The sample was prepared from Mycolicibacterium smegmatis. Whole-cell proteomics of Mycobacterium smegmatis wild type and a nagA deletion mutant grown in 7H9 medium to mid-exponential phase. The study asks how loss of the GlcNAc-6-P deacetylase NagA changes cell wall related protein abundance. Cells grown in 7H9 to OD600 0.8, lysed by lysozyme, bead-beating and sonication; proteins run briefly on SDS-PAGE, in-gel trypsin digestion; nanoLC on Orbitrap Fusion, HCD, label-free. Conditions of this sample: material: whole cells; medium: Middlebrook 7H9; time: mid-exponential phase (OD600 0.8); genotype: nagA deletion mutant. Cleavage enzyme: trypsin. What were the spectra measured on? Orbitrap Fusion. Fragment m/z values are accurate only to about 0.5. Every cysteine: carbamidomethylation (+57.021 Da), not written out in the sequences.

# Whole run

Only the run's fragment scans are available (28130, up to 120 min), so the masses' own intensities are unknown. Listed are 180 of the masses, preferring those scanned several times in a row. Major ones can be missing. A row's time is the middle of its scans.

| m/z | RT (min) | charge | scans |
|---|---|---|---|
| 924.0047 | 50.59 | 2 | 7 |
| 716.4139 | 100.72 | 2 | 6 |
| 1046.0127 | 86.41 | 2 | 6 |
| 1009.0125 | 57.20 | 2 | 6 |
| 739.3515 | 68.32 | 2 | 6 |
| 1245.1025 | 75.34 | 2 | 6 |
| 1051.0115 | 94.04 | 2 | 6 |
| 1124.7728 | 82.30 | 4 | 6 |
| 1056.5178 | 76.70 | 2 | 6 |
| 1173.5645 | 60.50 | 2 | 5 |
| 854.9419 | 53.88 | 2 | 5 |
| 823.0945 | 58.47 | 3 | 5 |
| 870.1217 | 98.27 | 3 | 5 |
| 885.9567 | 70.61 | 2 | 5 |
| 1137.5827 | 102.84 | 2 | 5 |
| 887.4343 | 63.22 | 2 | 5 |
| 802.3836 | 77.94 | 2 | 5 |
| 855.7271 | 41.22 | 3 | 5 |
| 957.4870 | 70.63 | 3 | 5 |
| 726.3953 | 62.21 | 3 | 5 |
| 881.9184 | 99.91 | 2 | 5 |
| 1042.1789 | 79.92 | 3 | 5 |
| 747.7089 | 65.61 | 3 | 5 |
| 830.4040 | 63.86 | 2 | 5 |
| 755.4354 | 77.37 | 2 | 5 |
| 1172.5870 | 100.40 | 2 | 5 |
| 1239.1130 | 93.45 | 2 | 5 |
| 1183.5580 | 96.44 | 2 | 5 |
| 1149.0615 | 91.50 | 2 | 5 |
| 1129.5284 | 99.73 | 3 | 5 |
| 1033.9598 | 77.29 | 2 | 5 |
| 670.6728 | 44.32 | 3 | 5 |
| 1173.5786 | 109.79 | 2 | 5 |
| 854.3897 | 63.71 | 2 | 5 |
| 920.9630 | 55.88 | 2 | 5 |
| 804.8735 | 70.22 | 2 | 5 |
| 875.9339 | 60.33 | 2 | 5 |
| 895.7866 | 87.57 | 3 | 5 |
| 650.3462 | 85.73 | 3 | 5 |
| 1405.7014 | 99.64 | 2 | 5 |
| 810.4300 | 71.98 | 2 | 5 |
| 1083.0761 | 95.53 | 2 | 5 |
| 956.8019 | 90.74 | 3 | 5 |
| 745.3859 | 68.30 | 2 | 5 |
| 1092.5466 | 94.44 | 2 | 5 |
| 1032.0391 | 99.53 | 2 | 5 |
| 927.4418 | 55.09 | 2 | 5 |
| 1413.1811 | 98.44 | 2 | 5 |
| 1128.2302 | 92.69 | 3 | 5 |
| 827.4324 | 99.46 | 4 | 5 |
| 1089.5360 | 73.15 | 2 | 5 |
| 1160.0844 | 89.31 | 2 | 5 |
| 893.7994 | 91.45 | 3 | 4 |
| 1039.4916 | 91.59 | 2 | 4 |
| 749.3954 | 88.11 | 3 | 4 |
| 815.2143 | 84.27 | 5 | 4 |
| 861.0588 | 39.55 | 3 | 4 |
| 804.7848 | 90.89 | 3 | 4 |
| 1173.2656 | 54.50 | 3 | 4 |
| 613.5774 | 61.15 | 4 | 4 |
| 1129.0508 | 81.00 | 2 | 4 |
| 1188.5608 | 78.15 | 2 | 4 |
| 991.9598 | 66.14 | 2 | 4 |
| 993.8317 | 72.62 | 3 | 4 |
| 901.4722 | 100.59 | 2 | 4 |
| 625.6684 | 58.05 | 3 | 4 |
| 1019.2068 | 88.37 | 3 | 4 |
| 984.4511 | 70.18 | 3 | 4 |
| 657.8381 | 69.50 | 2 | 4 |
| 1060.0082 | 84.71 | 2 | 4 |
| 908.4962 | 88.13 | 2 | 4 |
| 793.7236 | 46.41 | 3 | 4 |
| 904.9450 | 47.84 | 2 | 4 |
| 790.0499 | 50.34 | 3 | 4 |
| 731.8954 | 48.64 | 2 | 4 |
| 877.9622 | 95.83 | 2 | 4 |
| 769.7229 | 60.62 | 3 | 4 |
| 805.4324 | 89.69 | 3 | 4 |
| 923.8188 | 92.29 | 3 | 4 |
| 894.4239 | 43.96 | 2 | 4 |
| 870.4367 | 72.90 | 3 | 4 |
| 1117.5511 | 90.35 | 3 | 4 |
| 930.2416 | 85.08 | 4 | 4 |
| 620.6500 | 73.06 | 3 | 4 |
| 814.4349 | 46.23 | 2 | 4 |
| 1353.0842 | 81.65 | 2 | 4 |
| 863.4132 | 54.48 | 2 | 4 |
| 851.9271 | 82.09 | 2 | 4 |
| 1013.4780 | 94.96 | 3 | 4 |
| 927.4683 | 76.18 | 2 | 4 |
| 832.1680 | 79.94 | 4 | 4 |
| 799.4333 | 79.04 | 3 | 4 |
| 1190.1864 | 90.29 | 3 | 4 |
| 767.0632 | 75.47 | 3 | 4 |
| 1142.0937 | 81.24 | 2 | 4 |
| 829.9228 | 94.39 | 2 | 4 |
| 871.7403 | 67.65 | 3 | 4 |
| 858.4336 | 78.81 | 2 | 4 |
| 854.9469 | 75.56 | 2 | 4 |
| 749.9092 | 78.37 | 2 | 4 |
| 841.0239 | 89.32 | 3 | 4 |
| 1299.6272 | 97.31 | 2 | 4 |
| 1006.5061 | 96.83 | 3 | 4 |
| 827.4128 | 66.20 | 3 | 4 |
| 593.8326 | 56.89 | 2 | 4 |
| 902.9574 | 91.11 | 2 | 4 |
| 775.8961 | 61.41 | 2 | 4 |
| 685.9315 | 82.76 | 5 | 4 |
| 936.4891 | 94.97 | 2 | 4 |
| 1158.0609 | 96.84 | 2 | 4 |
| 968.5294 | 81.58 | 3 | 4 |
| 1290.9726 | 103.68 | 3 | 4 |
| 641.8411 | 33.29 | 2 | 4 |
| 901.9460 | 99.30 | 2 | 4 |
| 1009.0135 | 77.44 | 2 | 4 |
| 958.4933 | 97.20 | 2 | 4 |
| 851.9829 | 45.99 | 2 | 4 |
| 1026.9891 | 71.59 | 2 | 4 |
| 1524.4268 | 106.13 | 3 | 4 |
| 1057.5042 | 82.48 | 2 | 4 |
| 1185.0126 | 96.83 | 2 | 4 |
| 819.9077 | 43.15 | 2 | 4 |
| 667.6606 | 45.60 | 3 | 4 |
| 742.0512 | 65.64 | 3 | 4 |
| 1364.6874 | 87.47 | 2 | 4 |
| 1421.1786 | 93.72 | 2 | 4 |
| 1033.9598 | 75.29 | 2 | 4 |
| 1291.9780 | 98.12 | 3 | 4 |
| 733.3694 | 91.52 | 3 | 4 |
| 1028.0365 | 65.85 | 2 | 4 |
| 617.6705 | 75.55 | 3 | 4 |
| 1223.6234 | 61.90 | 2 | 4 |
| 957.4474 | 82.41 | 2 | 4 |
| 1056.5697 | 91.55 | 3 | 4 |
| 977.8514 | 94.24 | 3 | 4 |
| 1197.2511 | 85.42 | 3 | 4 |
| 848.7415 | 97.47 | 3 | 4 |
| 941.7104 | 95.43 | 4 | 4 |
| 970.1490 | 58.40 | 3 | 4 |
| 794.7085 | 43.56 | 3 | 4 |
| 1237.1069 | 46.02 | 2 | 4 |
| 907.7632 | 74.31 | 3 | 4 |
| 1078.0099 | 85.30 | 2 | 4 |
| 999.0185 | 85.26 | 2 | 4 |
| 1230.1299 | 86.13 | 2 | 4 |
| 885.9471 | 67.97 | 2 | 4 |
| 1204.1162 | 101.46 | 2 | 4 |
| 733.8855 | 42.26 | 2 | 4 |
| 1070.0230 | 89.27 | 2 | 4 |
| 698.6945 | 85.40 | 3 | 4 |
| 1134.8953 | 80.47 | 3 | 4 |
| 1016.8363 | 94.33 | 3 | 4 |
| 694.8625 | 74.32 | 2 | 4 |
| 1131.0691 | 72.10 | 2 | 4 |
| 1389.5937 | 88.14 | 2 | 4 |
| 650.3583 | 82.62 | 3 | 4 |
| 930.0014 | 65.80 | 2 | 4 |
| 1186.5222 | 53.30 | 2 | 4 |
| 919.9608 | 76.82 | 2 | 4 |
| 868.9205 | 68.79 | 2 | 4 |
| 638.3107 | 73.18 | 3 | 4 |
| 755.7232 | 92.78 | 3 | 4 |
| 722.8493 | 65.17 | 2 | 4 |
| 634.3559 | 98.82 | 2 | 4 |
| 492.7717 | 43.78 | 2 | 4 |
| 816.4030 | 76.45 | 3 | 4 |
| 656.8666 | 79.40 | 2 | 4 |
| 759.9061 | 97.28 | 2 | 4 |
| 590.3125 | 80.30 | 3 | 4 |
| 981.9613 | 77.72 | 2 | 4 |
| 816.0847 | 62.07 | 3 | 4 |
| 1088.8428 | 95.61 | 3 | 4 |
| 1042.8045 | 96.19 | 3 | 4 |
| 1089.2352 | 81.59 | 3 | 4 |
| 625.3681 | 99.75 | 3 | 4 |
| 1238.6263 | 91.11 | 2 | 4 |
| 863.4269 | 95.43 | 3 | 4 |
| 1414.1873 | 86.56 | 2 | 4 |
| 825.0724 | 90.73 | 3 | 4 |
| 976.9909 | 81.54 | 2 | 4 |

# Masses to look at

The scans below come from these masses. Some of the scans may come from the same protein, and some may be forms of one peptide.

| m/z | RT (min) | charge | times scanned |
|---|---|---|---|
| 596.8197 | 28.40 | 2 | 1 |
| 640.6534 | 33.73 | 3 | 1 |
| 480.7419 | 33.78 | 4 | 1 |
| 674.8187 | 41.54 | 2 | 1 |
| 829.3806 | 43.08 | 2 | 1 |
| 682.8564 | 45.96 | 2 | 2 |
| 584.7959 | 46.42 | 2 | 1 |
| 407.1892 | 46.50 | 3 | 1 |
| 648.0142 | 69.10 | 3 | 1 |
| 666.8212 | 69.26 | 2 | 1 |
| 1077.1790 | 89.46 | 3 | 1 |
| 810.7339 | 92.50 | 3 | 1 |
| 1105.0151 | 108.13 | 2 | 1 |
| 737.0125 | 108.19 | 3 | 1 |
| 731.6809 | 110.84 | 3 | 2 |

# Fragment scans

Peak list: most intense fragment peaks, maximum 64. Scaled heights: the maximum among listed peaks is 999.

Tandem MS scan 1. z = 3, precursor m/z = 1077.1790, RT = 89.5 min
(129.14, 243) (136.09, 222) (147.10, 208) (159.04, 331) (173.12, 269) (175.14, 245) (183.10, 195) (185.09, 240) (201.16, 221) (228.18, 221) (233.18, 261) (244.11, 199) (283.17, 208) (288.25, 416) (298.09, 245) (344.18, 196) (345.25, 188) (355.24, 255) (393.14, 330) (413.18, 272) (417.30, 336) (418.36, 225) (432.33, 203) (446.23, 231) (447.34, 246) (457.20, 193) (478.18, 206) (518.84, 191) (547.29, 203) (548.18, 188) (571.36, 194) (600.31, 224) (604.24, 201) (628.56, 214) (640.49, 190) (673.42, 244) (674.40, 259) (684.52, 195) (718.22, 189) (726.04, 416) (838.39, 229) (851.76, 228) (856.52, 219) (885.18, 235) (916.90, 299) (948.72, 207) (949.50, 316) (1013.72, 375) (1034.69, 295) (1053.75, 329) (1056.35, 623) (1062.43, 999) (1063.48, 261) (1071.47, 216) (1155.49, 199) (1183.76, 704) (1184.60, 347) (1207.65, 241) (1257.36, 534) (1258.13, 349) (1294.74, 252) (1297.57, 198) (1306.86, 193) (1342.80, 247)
Possible identities: {"GPQYTAVFGWPEPYADGADKLDRYDEIR": 0.99}
Protein: EvbL (MSMEG_6750, A0R720)
Fragment matches:
(129.14, 243)(n/a) (136.09, 222)(imm(Y)) (147.10, 208)(n/a) (159.04, 331)(imm(W)) (173.12, 269)(n/a) (175.14, 245)(y1) (183.10, 195)(n/a) (185.09, 240)(n/a) (201.16, 221)(n/a) (228.18, 221)(n/a) (233.18, 261)(n/a) (244.11, 199)(n/a) (283.17, 208)(b3) (288.25, 416)(y2) (298.09, 245)(n/a) (344.18, 196)(n/a) (345.25, 188)(n/a) (355.24, 255)(n/a) (393.14, 330)(n/a) (413.18, 272)(n/a) (417.30, 336)(y3) (418.36, 225)(n/a) (432.33, 203)(n/a) (446.23, 231)(b4) (447.34, 246)(n/a) (457.20, 193)(n/a) (478.18, 206)(n/a) (518.84, 191)(n/a) (547.29, 203)(b5) (548.18, 188)(n/a) (571.36, 194)(n/a) (600.31, 224)(b6-H2O) (604.24, 201)(n/a) (628.56, 214)(n/a) (640.49, 190)(n/a) (673.42, 244)(n/a) (674.40, 259)(n/a) (684.52, 195)(n/a) (718.22, 189)(n/a) (726.04, 416)(y12^2+) (838.39, 229)(n/a) (851.76, 228)(n/a) (856.52, 219)(n/a) (885.18, 235)(n/a) (916.90, 299)(n/a) (948.72, 207)(n/a) (949.50, 316)(n/a) (1013.72, 375)(y17^2+) (1034.69, 295)(n/a) (1053.75, 329)(n/a) (1056.35, 623)(n/a) (1062.43, 999)(y18^2+) (1063.48, 261)(n/a) (1071.47, 216)(parent-H2O^3+) (1155.49, 199)(y19^2+) (1183.76, 704)(y20^2+) (1184.60, 347)(n/a) (1207.65, 241)(y9) (1257.36, 534)(y21^2+) (1258.13, 349)(n/a) (1294.74, 252)(n/a) (1297.57, 198)(n/a) (1306.86, 193)(y22^2+) (1342.80, 247)(n/a)

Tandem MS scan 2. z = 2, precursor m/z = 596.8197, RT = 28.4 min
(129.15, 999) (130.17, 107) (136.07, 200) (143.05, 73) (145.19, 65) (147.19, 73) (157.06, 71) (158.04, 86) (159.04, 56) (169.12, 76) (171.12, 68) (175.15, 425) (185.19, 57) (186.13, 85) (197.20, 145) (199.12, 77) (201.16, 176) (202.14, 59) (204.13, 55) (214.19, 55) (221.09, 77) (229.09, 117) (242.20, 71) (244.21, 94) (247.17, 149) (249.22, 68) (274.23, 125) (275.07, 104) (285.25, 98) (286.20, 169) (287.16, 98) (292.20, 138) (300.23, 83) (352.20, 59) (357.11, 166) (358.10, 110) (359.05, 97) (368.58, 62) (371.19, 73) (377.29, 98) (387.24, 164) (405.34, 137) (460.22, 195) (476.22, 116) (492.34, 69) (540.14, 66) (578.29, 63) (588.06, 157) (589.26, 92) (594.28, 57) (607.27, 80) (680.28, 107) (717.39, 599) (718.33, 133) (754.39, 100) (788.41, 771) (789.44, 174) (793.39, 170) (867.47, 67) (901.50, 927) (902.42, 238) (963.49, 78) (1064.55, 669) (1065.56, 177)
Possible identities: {"KYLAGAEGLDR": 0.99}
Protein: EvbL (MSMEG_6750, A0R720)
Fragment matches:
(129.15, 999)(n/a) (130.17, 107)(n/a) (136.07, 200)(imm(Y)) (143.05, 73)(n/a) (145.19, 65)(n/a) (147.19, 73)(n/a) (157.06, 71)(y1-H2O) (158.04, 86)(y1-NH3) (159.04, 56)(n/a) (169.12, 76)(n/a) (171.12, 68)(n/a) (175.15, 425)(y1) (185.19, 57)(n/a) (186.13, 85)(n/a) (197.20, 145)(n/a) (199.12, 77)(n/a) (201.16, 176)(n/a) (202.14, 59)(n/a) (204.13, 55)(n/a) (214.19, 55)(n/a) (221.09, 77)(n/a) (229.09, 117)(n/a) (242.20, 71)(n/a) (244.21, 94)(n/a) (247.17, 149)(n/a) (249.22, 68)(n/a) (274.23, 125)(b2-H2O) (275.07, 104)(n/a) (285.25, 98)(n/a) (286.20, 169)(y5-H2O^2+) (287.16, 98)(n/a) (292.20, 138)(b2) (300.23, 83)(n/a) (352.20, 59)(n/a) (357.11, 166)(n/a) (358.10, 110)(n/a) (359.05, 97)(n/a) (368.58, 62)(n/a) (371.19, 73)(n/a) (377.29, 98)(a3) (387.24, 164)(b3-H2O) (405.34, 137)(b3) (460.22, 195)(y4) (476.22, 116)(b4) (492.34, 69)(n/a) (540.14, 66)(n/a) (578.29, 63)(n/a) (588.06, 157)(parent-H2O^2+) (589.26, 92)(n/a) (594.28, 57)(n/a) (607.27, 80)(n/a) (680.28, 107)(n/a) (717.39, 599)(y7) (718.33, 133)(y7 isotope) (754.39, 100)(n/a) (788.41, 771)(y8) (789.44, 174)(y8 isotope) (793.39, 170)(n/a) (867.47, 67)(n/a) (901.50, 927)(y9) (902.42, 238)(y9 isotope) (963.49, 78)(n/a) (1064.55, 669)(y10) (1065.56, 177)(y10 isotope)

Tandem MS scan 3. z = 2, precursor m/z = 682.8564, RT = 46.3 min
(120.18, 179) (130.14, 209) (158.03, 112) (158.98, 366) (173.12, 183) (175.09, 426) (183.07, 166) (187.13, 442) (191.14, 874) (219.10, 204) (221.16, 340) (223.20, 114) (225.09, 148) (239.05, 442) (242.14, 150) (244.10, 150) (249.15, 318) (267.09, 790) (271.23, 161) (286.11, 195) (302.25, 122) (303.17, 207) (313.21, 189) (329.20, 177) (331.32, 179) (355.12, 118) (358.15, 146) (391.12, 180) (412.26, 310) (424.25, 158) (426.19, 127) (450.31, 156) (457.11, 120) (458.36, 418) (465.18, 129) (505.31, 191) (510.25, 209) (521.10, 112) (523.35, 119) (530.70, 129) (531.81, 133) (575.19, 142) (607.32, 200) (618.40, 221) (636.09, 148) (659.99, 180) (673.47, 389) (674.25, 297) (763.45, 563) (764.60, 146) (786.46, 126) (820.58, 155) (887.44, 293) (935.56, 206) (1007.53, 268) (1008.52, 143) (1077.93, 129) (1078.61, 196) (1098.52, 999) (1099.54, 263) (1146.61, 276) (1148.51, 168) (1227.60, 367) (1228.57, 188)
Possible identities: {"FADGSTLTNPTIK": 0.99}
Protein: Glutaredoxin domain-containing protein (MSMEG_1947, A0QTS5)
Fragment matches:
(120.18, 179)(n/a) (130.14, 209)(y1-NH3) (158.03, 112)(n/a) (158.98, 366)(n/a) (173.12, 183)(n/a) (175.09, 426)(n/a) (183.07, 166)(n/a) (187.13, 442)(n/a) (191.14, 874)(a2) (219.10, 204)(b2) (221.16, 340)(n/a) (223.20, 114)(n/a) (225.09, 148)(n/a) (239.05, 442)(n/a) (242.14, 150)(y2-H2O) (244.10, 150)(n/a) (249.15, 318)(n/a) (267.09, 790)(n/a) (271.23, 161)(n/a) (286.11, 195)(n/a) (302.25, 122)(n/a) (303.17, 207)(n/a) (313.21, 189)(n/a) (329.20, 177)(n/a) (331.32, 179)(n/a) (355.12, 118)(n/a) (358.15, 146)(n/a) (391.12, 180)(b4) (412.26, 310)(n/a) (424.25, 158)(n/a) (426.19, 127)(n/a) (450.31, 156)(a5) (457.11, 120)(n/a) (458.36, 418)(y4) (465.18, 129)(n/a) (505.31, 191)(n/a) (510.25, 209)(n/a) (521.10, 112)(n/a) (523.35, 119)(n/a) (530.70, 129)(n/a) (531.81, 133)(n/a) (575.19, 142)(n/a) (607.32, 200)(n/a) (618.40, 221)(n/a) (636.09, 148)(n/a) (659.99, 180)(n/a) (673.47, 389)(y6) (674.25, 297)(n/a) (763.45, 563)(n/a) (764.60, 146)(n/a) (786.46, 126)(y7) (820.58, 155)(n/a) (887.44, 293)(y8) (935.56, 206)(n/a) (1007.53, 268)(n/a) (1008.52, 143)(n/a) (1077.93, 129)(n/a) (1078.61, 196)(n/a) (1098.52, 999)(n/a) (1099.54, 263)(n/a) (1146.61, 276)(y11) (1148.51, 168)(n/a) (1227.60, 367)(n/a) (1228.57, 188)(n/a)

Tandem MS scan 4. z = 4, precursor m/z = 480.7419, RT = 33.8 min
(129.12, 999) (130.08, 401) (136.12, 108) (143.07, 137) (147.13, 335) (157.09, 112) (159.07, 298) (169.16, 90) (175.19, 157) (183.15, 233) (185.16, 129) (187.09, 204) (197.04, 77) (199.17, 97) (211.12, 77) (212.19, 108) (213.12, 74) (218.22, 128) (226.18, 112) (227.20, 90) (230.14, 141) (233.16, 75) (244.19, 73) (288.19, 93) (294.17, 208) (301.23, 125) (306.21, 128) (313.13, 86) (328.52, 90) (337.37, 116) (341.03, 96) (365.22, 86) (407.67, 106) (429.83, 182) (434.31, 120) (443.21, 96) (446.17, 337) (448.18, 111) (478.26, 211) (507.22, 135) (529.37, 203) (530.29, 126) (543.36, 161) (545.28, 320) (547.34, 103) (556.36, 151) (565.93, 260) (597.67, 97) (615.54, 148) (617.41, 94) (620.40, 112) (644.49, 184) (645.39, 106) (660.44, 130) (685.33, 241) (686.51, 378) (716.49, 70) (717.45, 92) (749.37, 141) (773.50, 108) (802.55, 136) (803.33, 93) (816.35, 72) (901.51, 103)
Possible identities: {"AGETERDDALIRDPYAK": 0.99}
Protein: Putative S-adenosyl-L-methionine-dependent methyltransferase MSMEG_0095/MSMEI_0092 (MSMEG_0095, A0QNM2)
Fragment matches:
(129.12, 999)(b2) (130.08, 401)(n/a) (136.12, 108)(imm(Y)) (143.07, 137)(n/a) (147.13, 335)(y1) (157.09, 112)(n/a) (159.07, 298)(n/a) (169.16, 90)(n/a) (175.19, 157)(n/a) (183.15, 233)(n/a) (185.16, 129)(n/a) (187.09, 204)(n/a) (197.04, 77)(n/a) (199.17, 97)(n/a) (211.12, 77)(n/a) (212.19, 108)(n/a) (213.12, 74)(n/a) (218.22, 128)(y2) (226.18, 112)(n/a) (227.20, 90)(n/a) (230.14, 141)(a3) (233.16, 75)(n/a) (244.19, 73)(n/a) (288.19, 93)(n/a) (294.17, 208)(n/a) (301.23, 125)(n/a) (306.21, 128)(n/a) (313.13, 86)(n/a) (328.52, 90)(n/a) (337.37, 116)(n/a) (341.03, 96)(n/a) (365.22, 86)(n/a) (407.67, 106)(n/a) (429.83, 182)(n/a) (434.31, 120)(n/a) (443.21, 96)(n/a) (446.17, 337)(n/a) (448.18, 111)(n/a) (478.26, 211)(y4) (507.22, 135)(n/a) (529.37, 203)(n/a) (530.29, 126)(n/a) (543.36, 161)(n/a) (545.28, 320)(n/a) (547.34, 103)(n/a) (556.36, 151)(n/a) (565.93, 260)(n/a) (597.67, 97)(n/a) (615.54, 148)(n/a) (617.41, 94)(n/a) (620.40, 112)(n/a) (644.49, 184)(n/a) (645.39, 106)(n/a) (660.44, 130)(n/a) (685.33, 241)(n/a) (686.51, 378)(n/a) (716.49, 70)(n/a) (717.45, 92)(n/a) (749.37, 141)(y6) (773.50, 108)(n/a) (802.55, 136)(n/a) (803.33, 93)(n/a) (816.35, 72)(n/a) (901.51, 103)(n/a)

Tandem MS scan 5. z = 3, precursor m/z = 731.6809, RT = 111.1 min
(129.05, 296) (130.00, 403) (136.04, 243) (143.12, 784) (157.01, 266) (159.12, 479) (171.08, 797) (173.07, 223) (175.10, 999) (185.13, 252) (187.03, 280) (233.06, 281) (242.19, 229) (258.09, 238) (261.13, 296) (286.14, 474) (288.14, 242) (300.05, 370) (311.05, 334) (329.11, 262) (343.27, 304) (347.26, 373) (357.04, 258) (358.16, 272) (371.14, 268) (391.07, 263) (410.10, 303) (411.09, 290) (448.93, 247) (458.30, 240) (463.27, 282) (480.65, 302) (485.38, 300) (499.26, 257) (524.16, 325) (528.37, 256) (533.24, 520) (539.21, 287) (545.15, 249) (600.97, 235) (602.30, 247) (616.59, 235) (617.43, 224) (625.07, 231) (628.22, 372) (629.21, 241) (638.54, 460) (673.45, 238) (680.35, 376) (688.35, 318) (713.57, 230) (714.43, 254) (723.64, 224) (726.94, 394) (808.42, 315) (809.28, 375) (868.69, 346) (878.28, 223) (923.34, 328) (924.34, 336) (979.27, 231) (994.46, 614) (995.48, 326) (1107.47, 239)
Possible identities: {"AVEAGAEVVMELADQFWGDR": 0.99}
Protein: Glyoxalase/bleomycin resistance protein/dioxygenase (MSMEI_5530, I7FL00)
Fragment matches:
(129.05, 296)(n/a) (130.00, 403)(n/a) (136.04, 243)(n/a) (143.12, 784)(a2) (157.01, 266)(y1-H2O) (159.12, 479)(imm(W)) (171.08, 797)(b2) (173.07, 223)(n/a) (175.10, 999)(y1) (185.13, 252)(n/a) (187.03, 280)(n/a) (233.06, 281)(n/a) (242.19, 229)(n/a) (258.09, 238)(n/a) (261.13, 296)(n/a) (286.14, 474)(n/a) (288.14, 242)(n/a) (300.05, 370)(b3) (311.05, 334)(n/a) (329.11, 262)(y3-H2O) (343.27, 304)(n/a) (347.26, 373)(y3) (357.04, 258)(n/a) (358.16, 272)(n/a) (371.14, 268)(b4) (391.07, 263)(n/a) (410.10, 303)(n/a) (411.09, 290)(n/a) (448.93, 247)(n/a) (458.30, 240)(n/a) (463.27, 282)(n/a) (480.65, 302)(n/a) (485.38, 300)(n/a) (499.26, 257)(b6) (524.16, 325)(n/a) (528.37, 256)(n/a) (533.24, 520)(y4) (539.21, 287)(n/a) (545.15, 249)(n/a) (600.97, 235)(n/a) (602.30, 247)(n/a) (616.59, 235)(n/a) (617.43, 224)(n/a) (625.07, 231)(n/a) (628.22, 372)(b7) (629.21, 241)(n/a) (638.54, 460)(n/a) (673.45, 238)(n/a) (680.35, 376)(y5) (688.35, 318)(n/a) (713.57, 230)(n/a) (714.43, 254)(n/a) (723.64, 224)(n/a) (726.94, 394)(n/a) (808.42, 315)(y6) (809.28, 375)(n/a) (868.69, 346)(n/a) (878.28, 223)(n/a) (923.34, 328)(y7) (924.34, 336)(b17^2+) (979.27, 231)(n/a) (994.46, 614)(y8) (995.48, 326)(y8 isotope) (1107.47, 239)(y9)

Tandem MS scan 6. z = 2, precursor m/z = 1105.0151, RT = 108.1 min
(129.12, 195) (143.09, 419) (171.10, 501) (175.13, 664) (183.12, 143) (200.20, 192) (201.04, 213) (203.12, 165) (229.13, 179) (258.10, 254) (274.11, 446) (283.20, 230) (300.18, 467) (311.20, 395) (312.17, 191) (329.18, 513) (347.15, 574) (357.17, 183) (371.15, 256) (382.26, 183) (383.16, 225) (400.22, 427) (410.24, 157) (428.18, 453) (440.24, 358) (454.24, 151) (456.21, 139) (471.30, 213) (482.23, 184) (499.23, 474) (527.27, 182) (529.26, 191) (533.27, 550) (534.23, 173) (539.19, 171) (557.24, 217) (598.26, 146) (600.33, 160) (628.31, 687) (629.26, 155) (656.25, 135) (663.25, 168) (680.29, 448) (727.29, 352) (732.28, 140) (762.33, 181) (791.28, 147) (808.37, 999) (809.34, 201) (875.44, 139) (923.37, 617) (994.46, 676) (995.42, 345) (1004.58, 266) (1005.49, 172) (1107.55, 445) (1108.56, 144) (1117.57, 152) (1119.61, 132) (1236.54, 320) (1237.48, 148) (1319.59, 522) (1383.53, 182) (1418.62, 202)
Relative to scan 5, the neutral mass is about 15.99 Da heavier. Shared peaks include that scan's y1, y3, y4, y5, y6, y7, y8 and y9.
Possible identities: {"AVEAGAEVVM[+15.9949]ELADQFWGDR": 0.99}
Protein: Glyoxalase/bleomycin resistance protein/dioxygenase (MSMEI_5530, I7FL00)
Fragment matches:
(129.12, 195)(n/a) (143.09, 419)(a2) (171.10, 501)(b2) (175.13, 664)(y1) (183.12, 143)(n/a) (200.20, 192)(n/a) (201.04, 213)(n/a) (203.12, 165)(n/a) (229.13, 179)(n/a) (258.10, 254)(n/a) (274.11, 446)(n/a) (283.20, 230)(n/a) (300.18, 467)(b3) (311.20, 395)(n/a) (312.17, 191)(n/a) (329.18, 513)(y3-H2O) (347.15, 574)(y3) (357.17, 183)(n/a) (371.15, 256)(b4) (382.26, 183)(n/a) (383.16, 225)(n/a) (400.22, 427)(a5) (410.24, 157)(b5-H2O) (428.18, 453)(b5) (440.24, 358)(n/a) (454.24, 151)(n/a) (456.21, 139)(n/a) (471.30, 213)(a6) (482.23, 184)(b6-NH3) (499.23, 474)(b6) (527.27, 182)(n/a) (529.26, 191)(n/a) (533.27, 550)(y4) (534.23, 173)(y4 isotope) (539.19, 171)(n/a) (557.24, 217)(n/a) (598.26, 146)(n/a) (600.33, 160)(a7) (628.31, 687)(b7) (629.26, 155)(b7 isotope) (656.25, 135)(n/a) (663.25, 168)(y5-NH3) (680.29, 448)(y5) (727.29, 352)(b8) (732.28, 140)(n/a) (762.33, 181)(n/a) (791.28, 147)(y13^2+ or y6-NH3) (808.37, 999)(y6) (809.34, 201)(y6 isotope) (875.44, 139)(n/a) (923.37, 617)(y7) (994.46, 676)(y8) (995.42, 345)(y8 isotope) (1004.58, 266)(n/a) (1005.49, 172)(n/a) (1107.55, 445)(y9) (1108.56, 144)(y9 isotope) (1117.57, 152)(n/a) (1119.61, 132)(n/a) (1236.54, 320)(y10) (1237.48, 148)(y10 isotope) (1319.59, 522)(n/a) (1383.53, 182)(y11) (1418.62, 202)(n/a)

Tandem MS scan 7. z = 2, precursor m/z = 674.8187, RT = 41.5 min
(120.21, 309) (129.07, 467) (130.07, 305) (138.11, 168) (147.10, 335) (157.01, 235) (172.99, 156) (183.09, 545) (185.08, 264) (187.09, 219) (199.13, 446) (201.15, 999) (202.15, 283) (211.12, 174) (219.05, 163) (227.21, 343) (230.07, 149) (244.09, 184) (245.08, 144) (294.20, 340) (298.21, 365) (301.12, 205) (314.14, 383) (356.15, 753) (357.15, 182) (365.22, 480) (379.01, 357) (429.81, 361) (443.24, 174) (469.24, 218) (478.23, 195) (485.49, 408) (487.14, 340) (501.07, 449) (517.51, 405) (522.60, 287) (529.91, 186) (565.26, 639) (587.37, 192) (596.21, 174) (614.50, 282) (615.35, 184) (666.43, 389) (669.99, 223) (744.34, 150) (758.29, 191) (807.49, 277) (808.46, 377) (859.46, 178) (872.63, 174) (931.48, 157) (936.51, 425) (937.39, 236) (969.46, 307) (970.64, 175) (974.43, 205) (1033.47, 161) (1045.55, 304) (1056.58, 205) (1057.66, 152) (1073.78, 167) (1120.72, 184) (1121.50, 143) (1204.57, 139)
Possible identities: {"EVSPEEIAEAM[+15.9949]K": 0.99}
Protein: Glyoxalase/bleomycin resistance protein/dioxygenase (MSMEI_5530, I7FL00)
Fragment matches:
(120.21, 309)(n/a) (129.07, 467)(y1-H2O) (130.07, 305)(n/a) (138.11, 168)(n/a) (147.10, 335)(y1) (157.01, 235)(n/a) (172.99, 156)(n/a) (183.09, 545)(n/a) (185.08, 264)(n/a) (187.09, 219)(n/a) (199.13, 446)(n/a) (201.15, 999)(a2) (202.15, 283)(n/a) (211.12, 174)(b2-H2O) (219.05, 163)(n/a) (227.21, 343)(n/a) (230.07, 149)(n/a) (244.09, 184)(n/a) (245.08, 144)(n/a) (294.20, 340)(y2) (298.21, 365)(b3-H2O) (301.12, 205)(n/a) (314.14, 383)(n/a) (356.15, 753)(n/a) (357.15, 182)(n/a) (365.22, 480)(y3) (379.01, 357)(n/a) (429.81, 361)(n/a) (443.24, 174)(n/a) (469.24, 218)(n/a) (478.23, 195)(n/a) (485.49, 408)(n/a) (487.14, 340)(n/a) (501.07, 449)(n/a) (517.51, 405)(y9^2+) (522.60, 287)(n/a) (529.91, 186)(n/a) (565.26, 639)(y5) (587.37, 192)(n/a) (596.21, 174)(n/a) (614.50, 282)(n/a) (615.35, 184)(n/a) (666.43, 389)(n/a) (669.99, 223)(n/a) (744.34, 150)(n/a) (758.29, 191)(n/a) (807.49, 277)(y7) (808.46, 377)(n/a) (859.46, 178)(n/a) (872.63, 174)(n/a) (931.48, 157)(n/a) (936.51, 425)(y8) (937.39, 236)(y8 isotope) (969.46, 307)(n/a) (970.64, 175)(n/a) (974.43, 205)(n/a) (1033.47, 161)(y9) (1045.55, 304)(n/a) (1056.58, 205)(n/a) (1057.66, 152)(n/a) (1073.78, 167)(n/a) (1120.72, 184)(n/a) (1121.50, 143)(n/a) (1204.57, 139)(n/a)

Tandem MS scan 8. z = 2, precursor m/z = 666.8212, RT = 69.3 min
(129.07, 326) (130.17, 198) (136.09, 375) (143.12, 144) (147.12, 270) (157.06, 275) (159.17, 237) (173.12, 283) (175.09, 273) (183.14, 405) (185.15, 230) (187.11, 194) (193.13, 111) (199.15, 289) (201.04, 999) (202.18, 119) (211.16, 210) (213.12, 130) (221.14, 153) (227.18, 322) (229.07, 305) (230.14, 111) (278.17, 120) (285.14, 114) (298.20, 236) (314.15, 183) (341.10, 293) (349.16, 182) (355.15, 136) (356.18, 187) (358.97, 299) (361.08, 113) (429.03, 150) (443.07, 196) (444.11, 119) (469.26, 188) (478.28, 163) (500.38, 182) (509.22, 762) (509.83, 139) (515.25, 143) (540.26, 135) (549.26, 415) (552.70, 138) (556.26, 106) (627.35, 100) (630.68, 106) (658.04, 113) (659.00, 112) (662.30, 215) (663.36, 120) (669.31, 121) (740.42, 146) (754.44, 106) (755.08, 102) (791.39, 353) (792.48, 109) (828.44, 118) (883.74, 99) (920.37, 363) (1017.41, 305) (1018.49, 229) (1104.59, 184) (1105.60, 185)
Against scan 7, the neutral mass is about 16.00 Da lighter. Recurring here: that scan's y1. Shifted by that mass: that scan's y2 to 278.17, y3 to 349.16, y5 to 549.26, y7 to 791.39, y8 to 920.37.
Possible identities: {"EVSPEEIAEAMK": 0.99}
Protein: Glyoxalase/bleomycin resistance protein/dioxygenase (MSMEI_5530, I7FL00)
Fragment matches:
(129.07, 326)(y1-H2O) (130.17, 198)(n/a) (136.09, 375)(n/a) (143.12, 144)(n/a) (147.12, 270)(y1) (157.06, 275)(n/a) (159.17, 237)(n/a) (173.12, 283)(n/a) (175.09, 273)(n/a) (183.14, 405)(n/a) (185.15, 230)(n/a) (187.11, 194)(n/a) (193.13, 111)(n/a) (199.15, 289)(n/a) (201.04, 999)(a2) (202.18, 119)(n/a) (211.16, 210)(b2-H2O) (213.12, 130)(n/a) (221.14, 153)(n/a) (227.18, 322)(n/a) (229.07, 305)(b2) (230.14, 111)(n/a) (278.17, 120)(y2) (285.14, 114)(n/a) (298.20, 236)(n/a) (314.15, 183)(n/a) (341.10, 293)(n/a) (349.16, 182)(y3) (355.15, 136)(n/a) (356.18, 187)(n/a) (358.97, 299)(n/a) (361.08, 113)(n/a) (429.03, 150)(n/a) (443.07, 196)(n/a) (444.11, 119)(n/a) (469.26, 188)(n/a) (478.28, 163)(y4) (500.38, 182)(n/a) (509.22, 762)(y9^2+) (509.83, 139)(n/a) (515.25, 143)(n/a) (540.26, 135)(n/a) (549.26, 415)(y5) (552.70, 138)(y10^2+) (556.26, 106)(n/a) (627.35, 100)(n/a) (630.68, 106)(n/a) (658.04, 113)(parent-H2O^2+) (659.00, 112)(n/a) (662.30, 215)(y6) (663.36, 120)(y6 isotope) (669.31, 121)(n/a) (740.42, 146)(n/a) (754.44, 106)(n/a) (755.08, 102)(n/a) (791.39, 353)(y7) (792.48, 109)(y7 isotope) (828.44, 118)(n/a) (883.74, 99)(n/a) (920.37, 363)(y8) (1017.41, 305)(y9) (1018.49, 229)(y9 isotope) (1104.59, 184)(y10) (1105.60, 185)(n/a)

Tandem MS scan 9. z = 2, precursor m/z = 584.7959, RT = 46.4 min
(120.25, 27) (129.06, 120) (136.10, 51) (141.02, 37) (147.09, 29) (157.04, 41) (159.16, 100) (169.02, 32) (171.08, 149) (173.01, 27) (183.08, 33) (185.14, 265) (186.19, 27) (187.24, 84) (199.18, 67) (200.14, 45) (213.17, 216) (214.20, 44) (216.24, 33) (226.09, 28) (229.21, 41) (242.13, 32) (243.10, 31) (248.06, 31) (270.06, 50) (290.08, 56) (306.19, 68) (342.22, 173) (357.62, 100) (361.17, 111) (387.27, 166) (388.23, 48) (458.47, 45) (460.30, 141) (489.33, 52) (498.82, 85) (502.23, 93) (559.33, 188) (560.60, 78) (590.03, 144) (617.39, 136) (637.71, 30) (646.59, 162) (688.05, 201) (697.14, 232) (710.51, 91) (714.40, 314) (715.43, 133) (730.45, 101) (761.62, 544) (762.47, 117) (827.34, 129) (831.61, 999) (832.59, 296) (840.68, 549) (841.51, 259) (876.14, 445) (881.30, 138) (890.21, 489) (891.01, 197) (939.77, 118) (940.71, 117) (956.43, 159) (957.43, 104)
Possible identities: {"LVELPDDPDR": 0.99}
Protein: Putative S-adenosyl-L-methionine-dependent methyltransferase MSMEG_0095/MSMEI_0092 (MSMEG_0095, A0QNM2)
Fragment matches:
(120.25, 27)(n/a) (129.06, 120)(n/a) (136.10, 51)(n/a) (141.02, 37)(n/a) (147.09, 29)(n/a) (157.04, 41)(y1-H2O) (159.16, 100)(n/a) (169.02, 32)(n/a) (171.08, 149)(n/a) (173.01, 27)(n/a) (183.08, 33)(n/a) (185.14, 265)(a2) (186.19, 27)(n/a) (187.24, 84)(n/a) (199.18, 67)(n/a) (200.14, 45)(n/a) (213.17, 216)(b2) (214.20, 44)(n/a) (216.24, 33)(n/a) (226.09, 28)(n/a) (229.21, 41)(n/a) (242.13, 32)(n/a) (243.10, 31)(n/a) (248.06, 31)(n/a) (270.06, 50)(n/a) (290.08, 56)(y2) (306.19, 68)(n/a) (342.22, 173)(b3) (357.62, 100)(y6^2+) (361.17, 111)(n/a) (387.27, 166)(y3) (388.23, 48)(y3 isotope) (458.47, 45)(n/a) (460.30, 141)(n/a) (489.33, 52)(n/a) (498.82, 85)(n/a) (502.23, 93)(y4) (559.33, 188)(n/a) (560.60, 78)(n/a) (590.03, 144)(n/a) (617.39, 136)(y5) (637.71, 30)(n/a) (646.59, 162)(n/a) (688.05, 201)(n/a) (697.14, 232)(n/a) (710.51, 91)(n/a) (714.40, 314)(y6) (715.43, 133)(y6 isotope) (730.45, 101)(n/a) (761.62, 544)(n/a) (762.47, 117)(n/a) (827.34, 129)(y7) (831.61, 999)(n/a) (832.59, 296)(n/a) (840.68, 549)(n/a) (841.51, 259)(n/a) (876.14, 445)(n/a) (881.30, 138)(n/a) (890.21, 489)(n/a) (891.01, 197)(n/a) (939.77, 118)(n/a) (940.71, 117)(n/a) (956.43, 159)(y8) (957.43, 104)(y8 isotope)

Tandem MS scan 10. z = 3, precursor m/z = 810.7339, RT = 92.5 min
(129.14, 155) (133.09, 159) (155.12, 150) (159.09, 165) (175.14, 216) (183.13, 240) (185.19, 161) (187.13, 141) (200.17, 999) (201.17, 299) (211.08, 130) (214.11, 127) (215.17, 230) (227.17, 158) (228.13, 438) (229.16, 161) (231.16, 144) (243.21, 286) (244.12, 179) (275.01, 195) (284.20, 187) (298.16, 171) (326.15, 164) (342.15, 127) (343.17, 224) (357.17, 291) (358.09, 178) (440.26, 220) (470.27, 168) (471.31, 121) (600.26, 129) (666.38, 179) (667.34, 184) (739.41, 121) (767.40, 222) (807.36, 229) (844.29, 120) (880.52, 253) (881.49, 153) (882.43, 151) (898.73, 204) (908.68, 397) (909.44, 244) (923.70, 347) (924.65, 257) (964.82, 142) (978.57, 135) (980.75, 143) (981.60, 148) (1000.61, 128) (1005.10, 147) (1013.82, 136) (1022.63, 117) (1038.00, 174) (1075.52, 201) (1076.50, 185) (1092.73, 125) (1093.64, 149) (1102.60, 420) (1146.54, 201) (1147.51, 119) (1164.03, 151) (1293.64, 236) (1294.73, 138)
Possible identities: {"IENLDPEAAAIFAHMGNYQAVR": 0.99}
Protein: Putative S-adenosyl-L-methionine-dependent methyltransferase MSMEG_0095/MSMEI_0092 (MSMEG_0095, A0QNM2)
Fragment matches:
(129.14, 155)(n/a) (133.09, 159)(n/a) (155.12, 150)(n/a) (159.09, 165)(n/a) (175.14, 216)(y1) (183.13, 240)(n/a) (185.19, 161)(n/a) (187.13, 141)(n/a) (200.17, 999)(n/a) (201.17, 299)(n/a) (211.08, 130)(n/a) (214.11, 127)(n/a) (215.17, 230)(a2) (227.17, 158)(n/a) (228.13, 438)(n/a) (229.16, 161)(n/a) (231.16, 144)(n/a) (243.21, 286)(b2) (244.12, 179)(n/a) (275.01, 195)(n/a) (284.20, 187)(n/a) (298.16, 171)(n/a) (326.15, 164)(n/a) (342.15, 127)(n/a) (343.17, 224)(n/a) (357.17, 291)(b3) (358.09, 178)(n/a) (440.26, 220)(n/a) (470.27, 168)(b4) (471.31, 121)(n/a) (600.26, 129)(n/a) (666.38, 179)(n/a) (667.34, 184)(n/a) (739.41, 121)(y13^2+) (767.40, 222)(n/a) (807.36, 229)(y7) (844.29, 120)(n/a) (880.52, 253)(n/a) (881.49, 153)(n/a) (882.43, 151)(n/a) (898.73, 204)(n/a) (908.68, 397)(n/a) (909.44, 244)(n/a) (923.70, 347)(y17^2+) (924.65, 257)(n/a) (964.82, 142)(n/a) (978.57, 135)(n/a) (980.75, 143)(n/a) (981.60, 148)(n/a) (1000.61, 128)(n/a) (1005.10, 147)(n/a) (1013.82, 136)(n/a) (1022.63, 117)(n/a) (1038.00, 174)(y19^2+) (1075.52, 201)(y9) (1076.50, 185)(n/a) (1092.73, 125)(n/a) (1093.64, 149)(n/a) (1102.60, 420)(n/a) (1146.54, 201)(y10) (1147.51, 119)(y10 isotope) (1164.03, 151)(n/a) (1293.64, 236)(y11) (1294.73, 138)(y11 isotope)

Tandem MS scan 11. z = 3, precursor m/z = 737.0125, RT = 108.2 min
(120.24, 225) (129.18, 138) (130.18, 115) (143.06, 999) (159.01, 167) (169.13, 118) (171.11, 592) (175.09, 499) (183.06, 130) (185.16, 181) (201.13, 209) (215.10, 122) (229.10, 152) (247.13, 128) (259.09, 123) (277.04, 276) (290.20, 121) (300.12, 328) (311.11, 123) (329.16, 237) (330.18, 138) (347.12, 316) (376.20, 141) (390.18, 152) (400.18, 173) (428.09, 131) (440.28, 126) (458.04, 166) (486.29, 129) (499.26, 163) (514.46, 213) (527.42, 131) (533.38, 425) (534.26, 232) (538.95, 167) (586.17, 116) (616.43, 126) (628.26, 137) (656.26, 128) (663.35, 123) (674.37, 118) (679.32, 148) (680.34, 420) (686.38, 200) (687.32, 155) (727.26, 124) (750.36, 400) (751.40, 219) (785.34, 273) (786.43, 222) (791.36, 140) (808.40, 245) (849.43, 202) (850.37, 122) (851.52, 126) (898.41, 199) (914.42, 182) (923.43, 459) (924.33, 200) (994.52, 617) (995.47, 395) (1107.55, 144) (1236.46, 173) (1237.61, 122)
Same neutral mass as scan 6, in a different charge state and at about the same time. Shared peaks include that scan's y3, y4, y5, y6, y7, y8, y9 and y10.
Possible identities: {"AVEAGAEVVM[+15.9949]ELADQFWGDR": 0.99}
Protein: Glyoxalase/bleomycin resistance protein/dioxygenase (MSMEI_5530, I7FL00)
Fragment matches:
(120.24, 225)(imm(F)) (129.18, 138)(n/a) (130.18, 115)(n/a) (143.06, 999)(a2) (159.01, 167)(imm(W)) (169.13, 118)(n/a) (171.11, 592)(b2) (175.09, 499)(y1) (183.06, 130)(n/a) (185.16, 181)(n/a) (201.13, 209)(n/a) (215.10, 122)(n/a) (229.10, 152)(n/a) (247.13, 128)(n/a) (259.09, 123)(n/a) (277.04, 276)(n/a) (290.20, 121)(y2) (300.12, 328)(b3) (311.11, 123)(n/a) (329.16, 237)(y3-H2O) (330.18, 138)(n/a) (347.12, 316)(y3) (376.20, 141)(n/a) (390.18, 152)(n/a) (400.18, 173)(n/a) (428.09, 131)(b5) (440.28, 126)(n/a) (458.04, 166)(n/a) (486.29, 129)(n/a) (499.26, 163)(b6) (514.46, 213)(n/a) (527.42, 131)(n/a) (533.38, 425)(y4) (534.26, 232)(n/a) (538.95, 167)(n/a) (586.17, 116)(n/a) (616.43, 126)(n/a) (628.26, 137)(b7) (656.26, 128)(n/a) (663.35, 123)(y5-NH3) (674.37, 118)(n/a) (679.32, 148)(n/a) (680.34, 420)(y5) (686.38, 200)(n/a) (687.32, 155)(n/a) (727.26, 124)(b8) (750.36, 400)(n/a) (751.40, 219)(n/a) (785.34, 273)(n/a) (786.43, 222)(n/a) (791.36, 140)(y13^2+ or y6-NH3) (808.40, 245)(y6) (849.43, 202)(n/a) (850.37, 122)(n/a) (851.52, 126)(n/a) (898.41, 199)(n/a) (914.42, 182)(n/a) (923.43, 459)(y7) (924.33, 200)(y7 isotope) (994.52, 617)(y8) (995.47, 395)(y8 isotope) (1107.55, 144)(y9) (1236.46, 173)(y10) (1237.61, 122)(y10 isotope)

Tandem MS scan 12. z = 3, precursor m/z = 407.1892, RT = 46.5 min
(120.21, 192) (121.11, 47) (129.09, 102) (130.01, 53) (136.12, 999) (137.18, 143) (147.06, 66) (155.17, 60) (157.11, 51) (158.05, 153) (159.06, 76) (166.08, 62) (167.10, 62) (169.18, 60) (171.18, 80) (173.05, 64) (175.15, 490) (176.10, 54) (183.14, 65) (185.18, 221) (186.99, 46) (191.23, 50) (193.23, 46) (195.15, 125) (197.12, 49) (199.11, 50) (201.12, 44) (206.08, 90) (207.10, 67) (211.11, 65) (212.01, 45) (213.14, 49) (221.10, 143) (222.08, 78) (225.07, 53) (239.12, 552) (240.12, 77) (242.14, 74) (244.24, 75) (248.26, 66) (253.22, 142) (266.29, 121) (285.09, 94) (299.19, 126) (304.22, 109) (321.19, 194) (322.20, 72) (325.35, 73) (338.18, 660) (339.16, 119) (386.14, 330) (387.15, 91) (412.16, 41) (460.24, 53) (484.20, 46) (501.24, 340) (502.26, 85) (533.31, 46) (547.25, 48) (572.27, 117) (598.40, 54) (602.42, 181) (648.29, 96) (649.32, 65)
Possible identities: {"THFFDAYYR": 0.99}
Protein: Putative S-adenosyl-L-methionine-dependent methyltransferase MSMEG_0095/MSMEI_0092 (MSMEG_0095, A0QNM2)
Fragment matches:
(120.21, 192)(n/a) (121.11, 47)(n/a) (129.09, 102)(n/a) (130.01, 53)(n/a) (136.12, 999)(imm(Y)) (137.18, 143)(n/a) (147.06, 66)(n/a) (155.17, 60)(n/a) (157.11, 51)(y1-H2O) (158.05, 153)(y1-NH3) (159.06, 76)(n/a) (166.08, 62)(n/a) (167.10, 62)(n/a) (169.18, 60)(n/a) (171.18, 80)(n/a) (173.05, 64)(n/a) (175.15, 490)(y1) (176.10, 54)(n/a) (183.14, 65)(n/a) (185.18, 221)(n/a) (186.99, 46)(n/a) (191.23, 50)(n/a) (193.23, 46)(n/a) (195.15, 125)(n/a) (197.12, 49)(n/a) (199.11, 50)(n/a) (201.12, 44)(n/a) (206.08, 90)(n/a) (207.10, 67)(n/a) (211.11, 65)(a2) (212.01, 45)(n/a) (213.14, 49)(n/a) (221.10, 143)(b2-H2O) (222.08, 78)(n/a) (225.07, 53)(n/a) (239.12, 552)(b2) (240.12, 77)(n/a) (242.14, 74)(n/a) (244.24, 75)(n/a) (248.26, 66)(n/a) (253.22, 142)(n/a) (266.29, 121)(n/a) (285.09, 94)(n/a) (299.19, 126)(n/a) (304.22, 109)(n/a) (321.19, 194)(y2-NH3) (322.20, 72)(n/a) (325.35, 73)(n/a) (338.18, 660)(y2) (339.16, 119)(n/a) (386.14, 330)(b3) (387.15, 91)(b3 isotope) (412.16, 41)(n/a) (460.24, 53)(n/a) (484.20, 46)(y3-NH3) (501.24, 340)(y3) (502.26, 85)(y3 isotope) (533.31, 46)(b4) (547.25, 48)(n/a) (572.27, 117)(y4) (598.40, 54)(n/a) (602.42, 181)(n/a) (648.29, 96)(b5) (649.32, 65)(n/a)

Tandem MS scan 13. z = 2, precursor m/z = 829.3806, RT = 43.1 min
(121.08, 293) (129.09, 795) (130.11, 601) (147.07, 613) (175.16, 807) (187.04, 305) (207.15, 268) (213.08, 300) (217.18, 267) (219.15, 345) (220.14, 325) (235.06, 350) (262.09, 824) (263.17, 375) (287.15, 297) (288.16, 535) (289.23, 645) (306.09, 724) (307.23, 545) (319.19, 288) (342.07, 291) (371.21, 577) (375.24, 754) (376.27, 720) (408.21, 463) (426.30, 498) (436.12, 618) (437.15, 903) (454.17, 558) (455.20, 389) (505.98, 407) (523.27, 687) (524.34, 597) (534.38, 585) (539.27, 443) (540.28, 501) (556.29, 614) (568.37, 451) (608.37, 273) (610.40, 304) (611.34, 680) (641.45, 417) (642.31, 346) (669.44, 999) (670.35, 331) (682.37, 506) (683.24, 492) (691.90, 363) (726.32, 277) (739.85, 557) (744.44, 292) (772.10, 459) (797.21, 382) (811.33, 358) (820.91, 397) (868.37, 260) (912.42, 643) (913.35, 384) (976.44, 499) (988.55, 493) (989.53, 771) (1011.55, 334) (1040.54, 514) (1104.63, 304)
Possible identities: {"DPFGHQWSM[+15.9949]GQPVR": 0.99}
Protein: Glyoxalase/bleomycin resistance protein/dioxygenase (MSMEI_5530, I7FL00)
Fragment matches:
(121.08, 293)(n/a) (129.09, 795)(n/a) (130.11, 601)(n/a) (147.07, 613)(n/a) (175.16, 807)(y1) (187.04, 305)(n/a) (207.15, 268)(n/a) (213.08, 300)(b2) (217.18, 267)(n/a) (219.15, 345)(n/a) (220.14, 325)(n/a) (235.06, 350)(n/a) (262.09, 824)(n/a) (263.17, 375)(n/a) (287.15, 297)(n/a) (288.16, 535)(n/a) (289.23, 645)(n/a) (306.09, 724)(n/a) (307.23, 545)(n/a) (319.19, 288)(n/a) (342.07, 291)(b3-H2O) (371.21, 577)(y3) (375.24, 754)(n/a) (376.27, 720)(n/a) (408.21, 463)(n/a) (426.30, 498)(n/a) (436.12, 618)(n/a) (437.15, 903)(n/a) (454.17, 558)(n/a) (455.20, 389)(n/a) (505.98, 407)(n/a) (523.27, 687)(n/a) (524.34, 597)(n/a) (534.38, 585)(n/a) (539.27, 443)(n/a) (540.28, 501)(n/a) (556.29, 614)(y5) (568.37, 451)(n/a) (608.37, 273)(n/a) (610.40, 304)(n/a) (611.34, 680)(n/a) (641.45, 417)(n/a) (642.31, 346)(n/a) (669.44, 999)(n/a) (670.35, 331)(n/a) (682.37, 506)(b6) (683.24, 492)(n/a) (691.90, 363)(n/a) (726.32, 277)(n/a) (739.85, 557)(n/a) (744.44, 292)(n/a) (772.10, 459)(y13^2+) (797.21, 382)(n/a) (811.33, 358)(n/a) (820.91, 397)(n/a) (868.37, 260)(b7) (912.42, 643)(n/a) (913.35, 384)(n/a) (976.44, 499)(y8) (988.55, 493)(n/a) (989.53, 771)(n/a) (1011.55, 334)(n/a) (1040.54, 514)(n/a) (1104.63, 304)(y9)

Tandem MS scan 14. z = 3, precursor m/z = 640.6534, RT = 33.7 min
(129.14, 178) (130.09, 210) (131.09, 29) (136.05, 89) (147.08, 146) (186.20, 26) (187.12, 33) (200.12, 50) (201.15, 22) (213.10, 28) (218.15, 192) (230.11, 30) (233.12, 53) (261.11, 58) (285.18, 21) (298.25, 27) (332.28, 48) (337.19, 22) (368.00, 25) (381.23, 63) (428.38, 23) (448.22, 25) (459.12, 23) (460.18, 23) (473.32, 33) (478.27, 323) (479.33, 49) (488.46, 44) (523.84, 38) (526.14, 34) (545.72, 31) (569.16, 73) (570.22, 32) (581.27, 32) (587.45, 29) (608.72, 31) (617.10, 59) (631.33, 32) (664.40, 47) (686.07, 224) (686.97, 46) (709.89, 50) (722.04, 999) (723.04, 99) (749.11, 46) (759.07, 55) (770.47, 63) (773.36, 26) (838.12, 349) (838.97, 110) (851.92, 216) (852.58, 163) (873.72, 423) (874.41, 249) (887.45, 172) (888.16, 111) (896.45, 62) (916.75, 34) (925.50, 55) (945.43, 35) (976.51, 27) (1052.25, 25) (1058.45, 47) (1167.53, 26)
Same neutral mass as scan 4, at another charge and at about the same time. Shared peaks include that scan's y1, y2 and y4.
Possible identities: {"AGETERDDALIRDPYAK": 0.98}
Protein: Putative S-adenosyl-L-methionine-dependent methyltransferase MSMEG_0095/MSMEI_0092 (MSMEG_0095, A0QNM2)
Fragment matches:
(129.14, 178)(b2 or y1-H2O) (130.09, 210)(y1-NH3) (131.09, 29)(n/a) (136.05, 89)(imm(Y)) (147.08, 146)(y1) (186.20, 26)(n/a) (187.12, 33)(n/a) (200.12, 50)(y2-H2O) (201.15, 22)(n/a) (213.10, 28)(n/a) (218.15, 192)(y2) (230.11, 30)(a3) (233.12, 53)(n/a) (261.11, 58)(n/a) (285.18, 21)(n/a) (298.25, 27)(n/a) (332.28, 48)(n/a) (337.19, 22)(n/a) (368.00, 25)(n/a) (381.23, 63)(y3) (428.38, 23)(n/a) (448.22, 25)(n/a) (459.12, 23)(n/a) (460.18, 23)(n/a) (473.32, 33)(b9^2+) (478.27, 323)(y4) (479.33, 49)(n/a) (488.46, 44)(y8^2+) (523.84, 38)(y9^2+) (526.14, 34)(n/a) (545.72, 31)(n/a) (569.16, 73)(n/a) (570.22, 32)(n/a) (581.27, 32)(y10^2+) (587.45, 29)(n/a) (608.72, 31)(n/a) (617.10, 59)(n/a) (631.33, 32)(n/a) (664.40, 47)(b12^2+) (686.07, 224)(n/a) (686.97, 46)(n/a) (709.89, 50)(n/a) (722.04, 999)(b13^2+) (723.04, 99)(n/a) (749.11, 46)(n/a) (759.07, 55)(n/a) (770.47, 63)(b14^2+) (773.36, 26)(n/a) (838.12, 349)(n/a) (838.97, 110)(n/a) (851.92, 216)(b15^2+) (852.58, 163)(n/a) (873.72, 423)(n/a) (874.41, 249)(b8) (887.45, 172)(b16^2+ or y15-H2O^2+) (888.16, 111)(n/a) (896.45, 62)(y15^2+) (916.75, 34)(n/a) (925.50, 55)(n/a) (945.43, 35)(b9) (976.51, 27)(n/a) (1052.25, 25)(n/a) (1058.45, 47)(b10) (1167.53, 26)(n/a)

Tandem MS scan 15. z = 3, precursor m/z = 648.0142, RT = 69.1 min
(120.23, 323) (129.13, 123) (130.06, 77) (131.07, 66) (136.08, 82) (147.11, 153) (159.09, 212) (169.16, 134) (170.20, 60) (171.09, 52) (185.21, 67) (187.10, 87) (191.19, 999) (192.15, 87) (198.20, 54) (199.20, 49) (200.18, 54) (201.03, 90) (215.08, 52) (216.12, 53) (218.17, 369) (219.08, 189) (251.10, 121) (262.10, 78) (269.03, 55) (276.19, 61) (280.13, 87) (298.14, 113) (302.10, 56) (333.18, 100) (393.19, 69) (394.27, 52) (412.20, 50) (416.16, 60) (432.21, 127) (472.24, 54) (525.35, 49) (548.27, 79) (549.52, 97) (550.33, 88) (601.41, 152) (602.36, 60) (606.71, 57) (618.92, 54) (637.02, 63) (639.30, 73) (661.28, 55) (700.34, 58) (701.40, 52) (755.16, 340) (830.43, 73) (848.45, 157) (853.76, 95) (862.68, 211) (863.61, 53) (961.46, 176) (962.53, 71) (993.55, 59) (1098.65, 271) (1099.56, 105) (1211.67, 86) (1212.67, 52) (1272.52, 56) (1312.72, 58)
Possible identities: {"AFGGTPVTIHLTVTDVDAK": 0.99}
Protein: Glyoxalase/bleomycin resistance protein/dioxygenase (MSMEI_5530, I7FL00)
Fragment matches:
(120.23, 323)(imm(F)) (129.13, 123)(y1-H2O) (130.06, 77)(n/a) (131.07, 66)(n/a) (136.08, 82)(n/a) (147.11, 153)(y1) (159.09, 212)(n/a) (169.16, 134)(n/a) (170.20, 60)(n/a) (171.09, 52)(n/a) (185.21, 67)(n/a) (187.10, 87)(n/a) (191.19, 999)(a2) (192.15, 87)(n/a) (198.20, 54)(n/a) (199.20, 49)(n/a) (200.18, 54)(y2-H2O) (201.03, 90)(b2-H2O or y2-NH3) (215.08, 52)(n/a) (216.12, 53)(n/a) (218.17, 369)(y2) (219.08, 189)(n/a) (251.10, 121)(n/a) (262.10, 78)(n/a) (269.03, 55)(n/a) (276.19, 61)(b3) (280.13, 87)(n/a) (298.14, 113)(n/a) (302.10, 56)(n/a) (333.18, 100)(y3 or b4) (393.19, 69)(n/a) (394.27, 52)(n/a) (412.20, 50)(n/a) (416.16, 60)(b5-H2O) (432.21, 127)(y4) (472.24, 54)(y9-H2O^2+) (525.35, 49)(n/a) (548.27, 79)(n/a) (549.52, 97)(n/a) (550.33, 88)(n/a) (601.41, 152)(n/a) (602.36, 60)(n/a) (606.71, 57)(n/a) (618.92, 54)(n/a) (637.02, 63)(n/a) (639.30, 73)(n/a) (661.28, 55)(n/a) (700.34, 58)(n/a) (701.40, 52)(n/a) (755.16, 340)(y14^2+) (830.43, 73)(y8-H2O) (848.45, 157)(y8) (853.76, 95)(n/a) (862.68, 211)(y17^2+) (863.61, 53)(n/a) (961.46, 176)(y9) (962.53, 71)(y9 isotope) (993.55, 59)(n/a) (1098.65, 271)(y10) (1099.56, 105)(y10 isotope) (1211.67, 86)(y11) (1212.67, 52)(y11 isotope) (1272.52, 56)(n/a) (1312.72, 58)(y12)

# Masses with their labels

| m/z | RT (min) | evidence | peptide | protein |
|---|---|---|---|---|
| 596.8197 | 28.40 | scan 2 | KYLAGAEGLDR | EvbL (A0R720) |
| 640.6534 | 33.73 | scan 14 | AGETERDDALIRDPYAK | MSMEG_0095 |
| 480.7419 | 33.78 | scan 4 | AGETERDDALIRDPYAK | MSMEG_0095 |
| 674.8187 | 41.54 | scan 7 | EVSPEEIAEAM[+15.9949]K | Glyoxalase/bleomycin resistance protein/dioxygenase (I7FL00) |
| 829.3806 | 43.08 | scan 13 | DPFGHQWSM[+15.9949]GQPVR | Glyoxalase/bleomycin resistance protein/dioxygenase (I7FL00) |
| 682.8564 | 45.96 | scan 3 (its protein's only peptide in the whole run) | FADGSTLTNPTIK | Glutaredoxin domain-containing protein (A0QTS5) (rests on one peptide) |
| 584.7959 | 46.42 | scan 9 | LVELPDDPDR | MSMEG_0095 |
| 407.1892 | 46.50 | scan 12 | THFFDAYYR | MSMEG_0095 |
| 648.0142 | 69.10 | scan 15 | AFGGTPVTIHLTVTDVDAK | Glyoxalase/bleomycin resistance protein/dioxygenase (I7FL00) |
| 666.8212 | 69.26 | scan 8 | EVSPEEIAEAMK | Glyoxalase/bleomycin resistance protein/dioxygenase (I7FL00) |
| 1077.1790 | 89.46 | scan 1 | GPQYTAVFGWPEPYADGADKLDRYDEIR | EvbL (A0R720) |
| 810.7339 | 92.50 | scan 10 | IENLDPEAAAIFAHMGNYQAVR | MSMEG_0095 |
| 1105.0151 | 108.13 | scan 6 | AVEAGAEVVM[+15.9949]ELADQFWGDR | Glyoxalase/bleomycin resistance protein/dioxygenase (I7FL00) |
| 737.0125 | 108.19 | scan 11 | AVEAGAEVVM[+15.9949]ELADQFWGDR | Glyoxalase/bleomycin resistance protein/dioxygenase (I7FL00) |
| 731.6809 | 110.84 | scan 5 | AVEAGAEVVMELADQFWGDR | Glyoxalase/bleomycin resistance protein/dioxygenase (I7FL00) |

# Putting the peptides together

- Scans 1 and 2: 2 peptides of EvbL (MSMEG_6750, A0R720). These scans cover residues 121-131 and 202-229 of its 269 residues.
- Scans 4, 9, 10, 12 and 14: 4 peptides of Putative S-adenosyl-L-methionine-dependent methyltransferase MSMEG_0095/MSMEI_0092 (MSMEG_0095, A0QNM2). These scans cover residues 29-45, 68-98 and 290-299 of its 311 residues.
- Scans 5, 6, 7, 8, 11, 13 and 15: 4 peptides of Glyoxalase/bleomycin resistance protein/dioxygenase (MSMEI_5530, I7FL00). These scans cover residues 75-93, 97-116 and 122-147 of its 151 residues.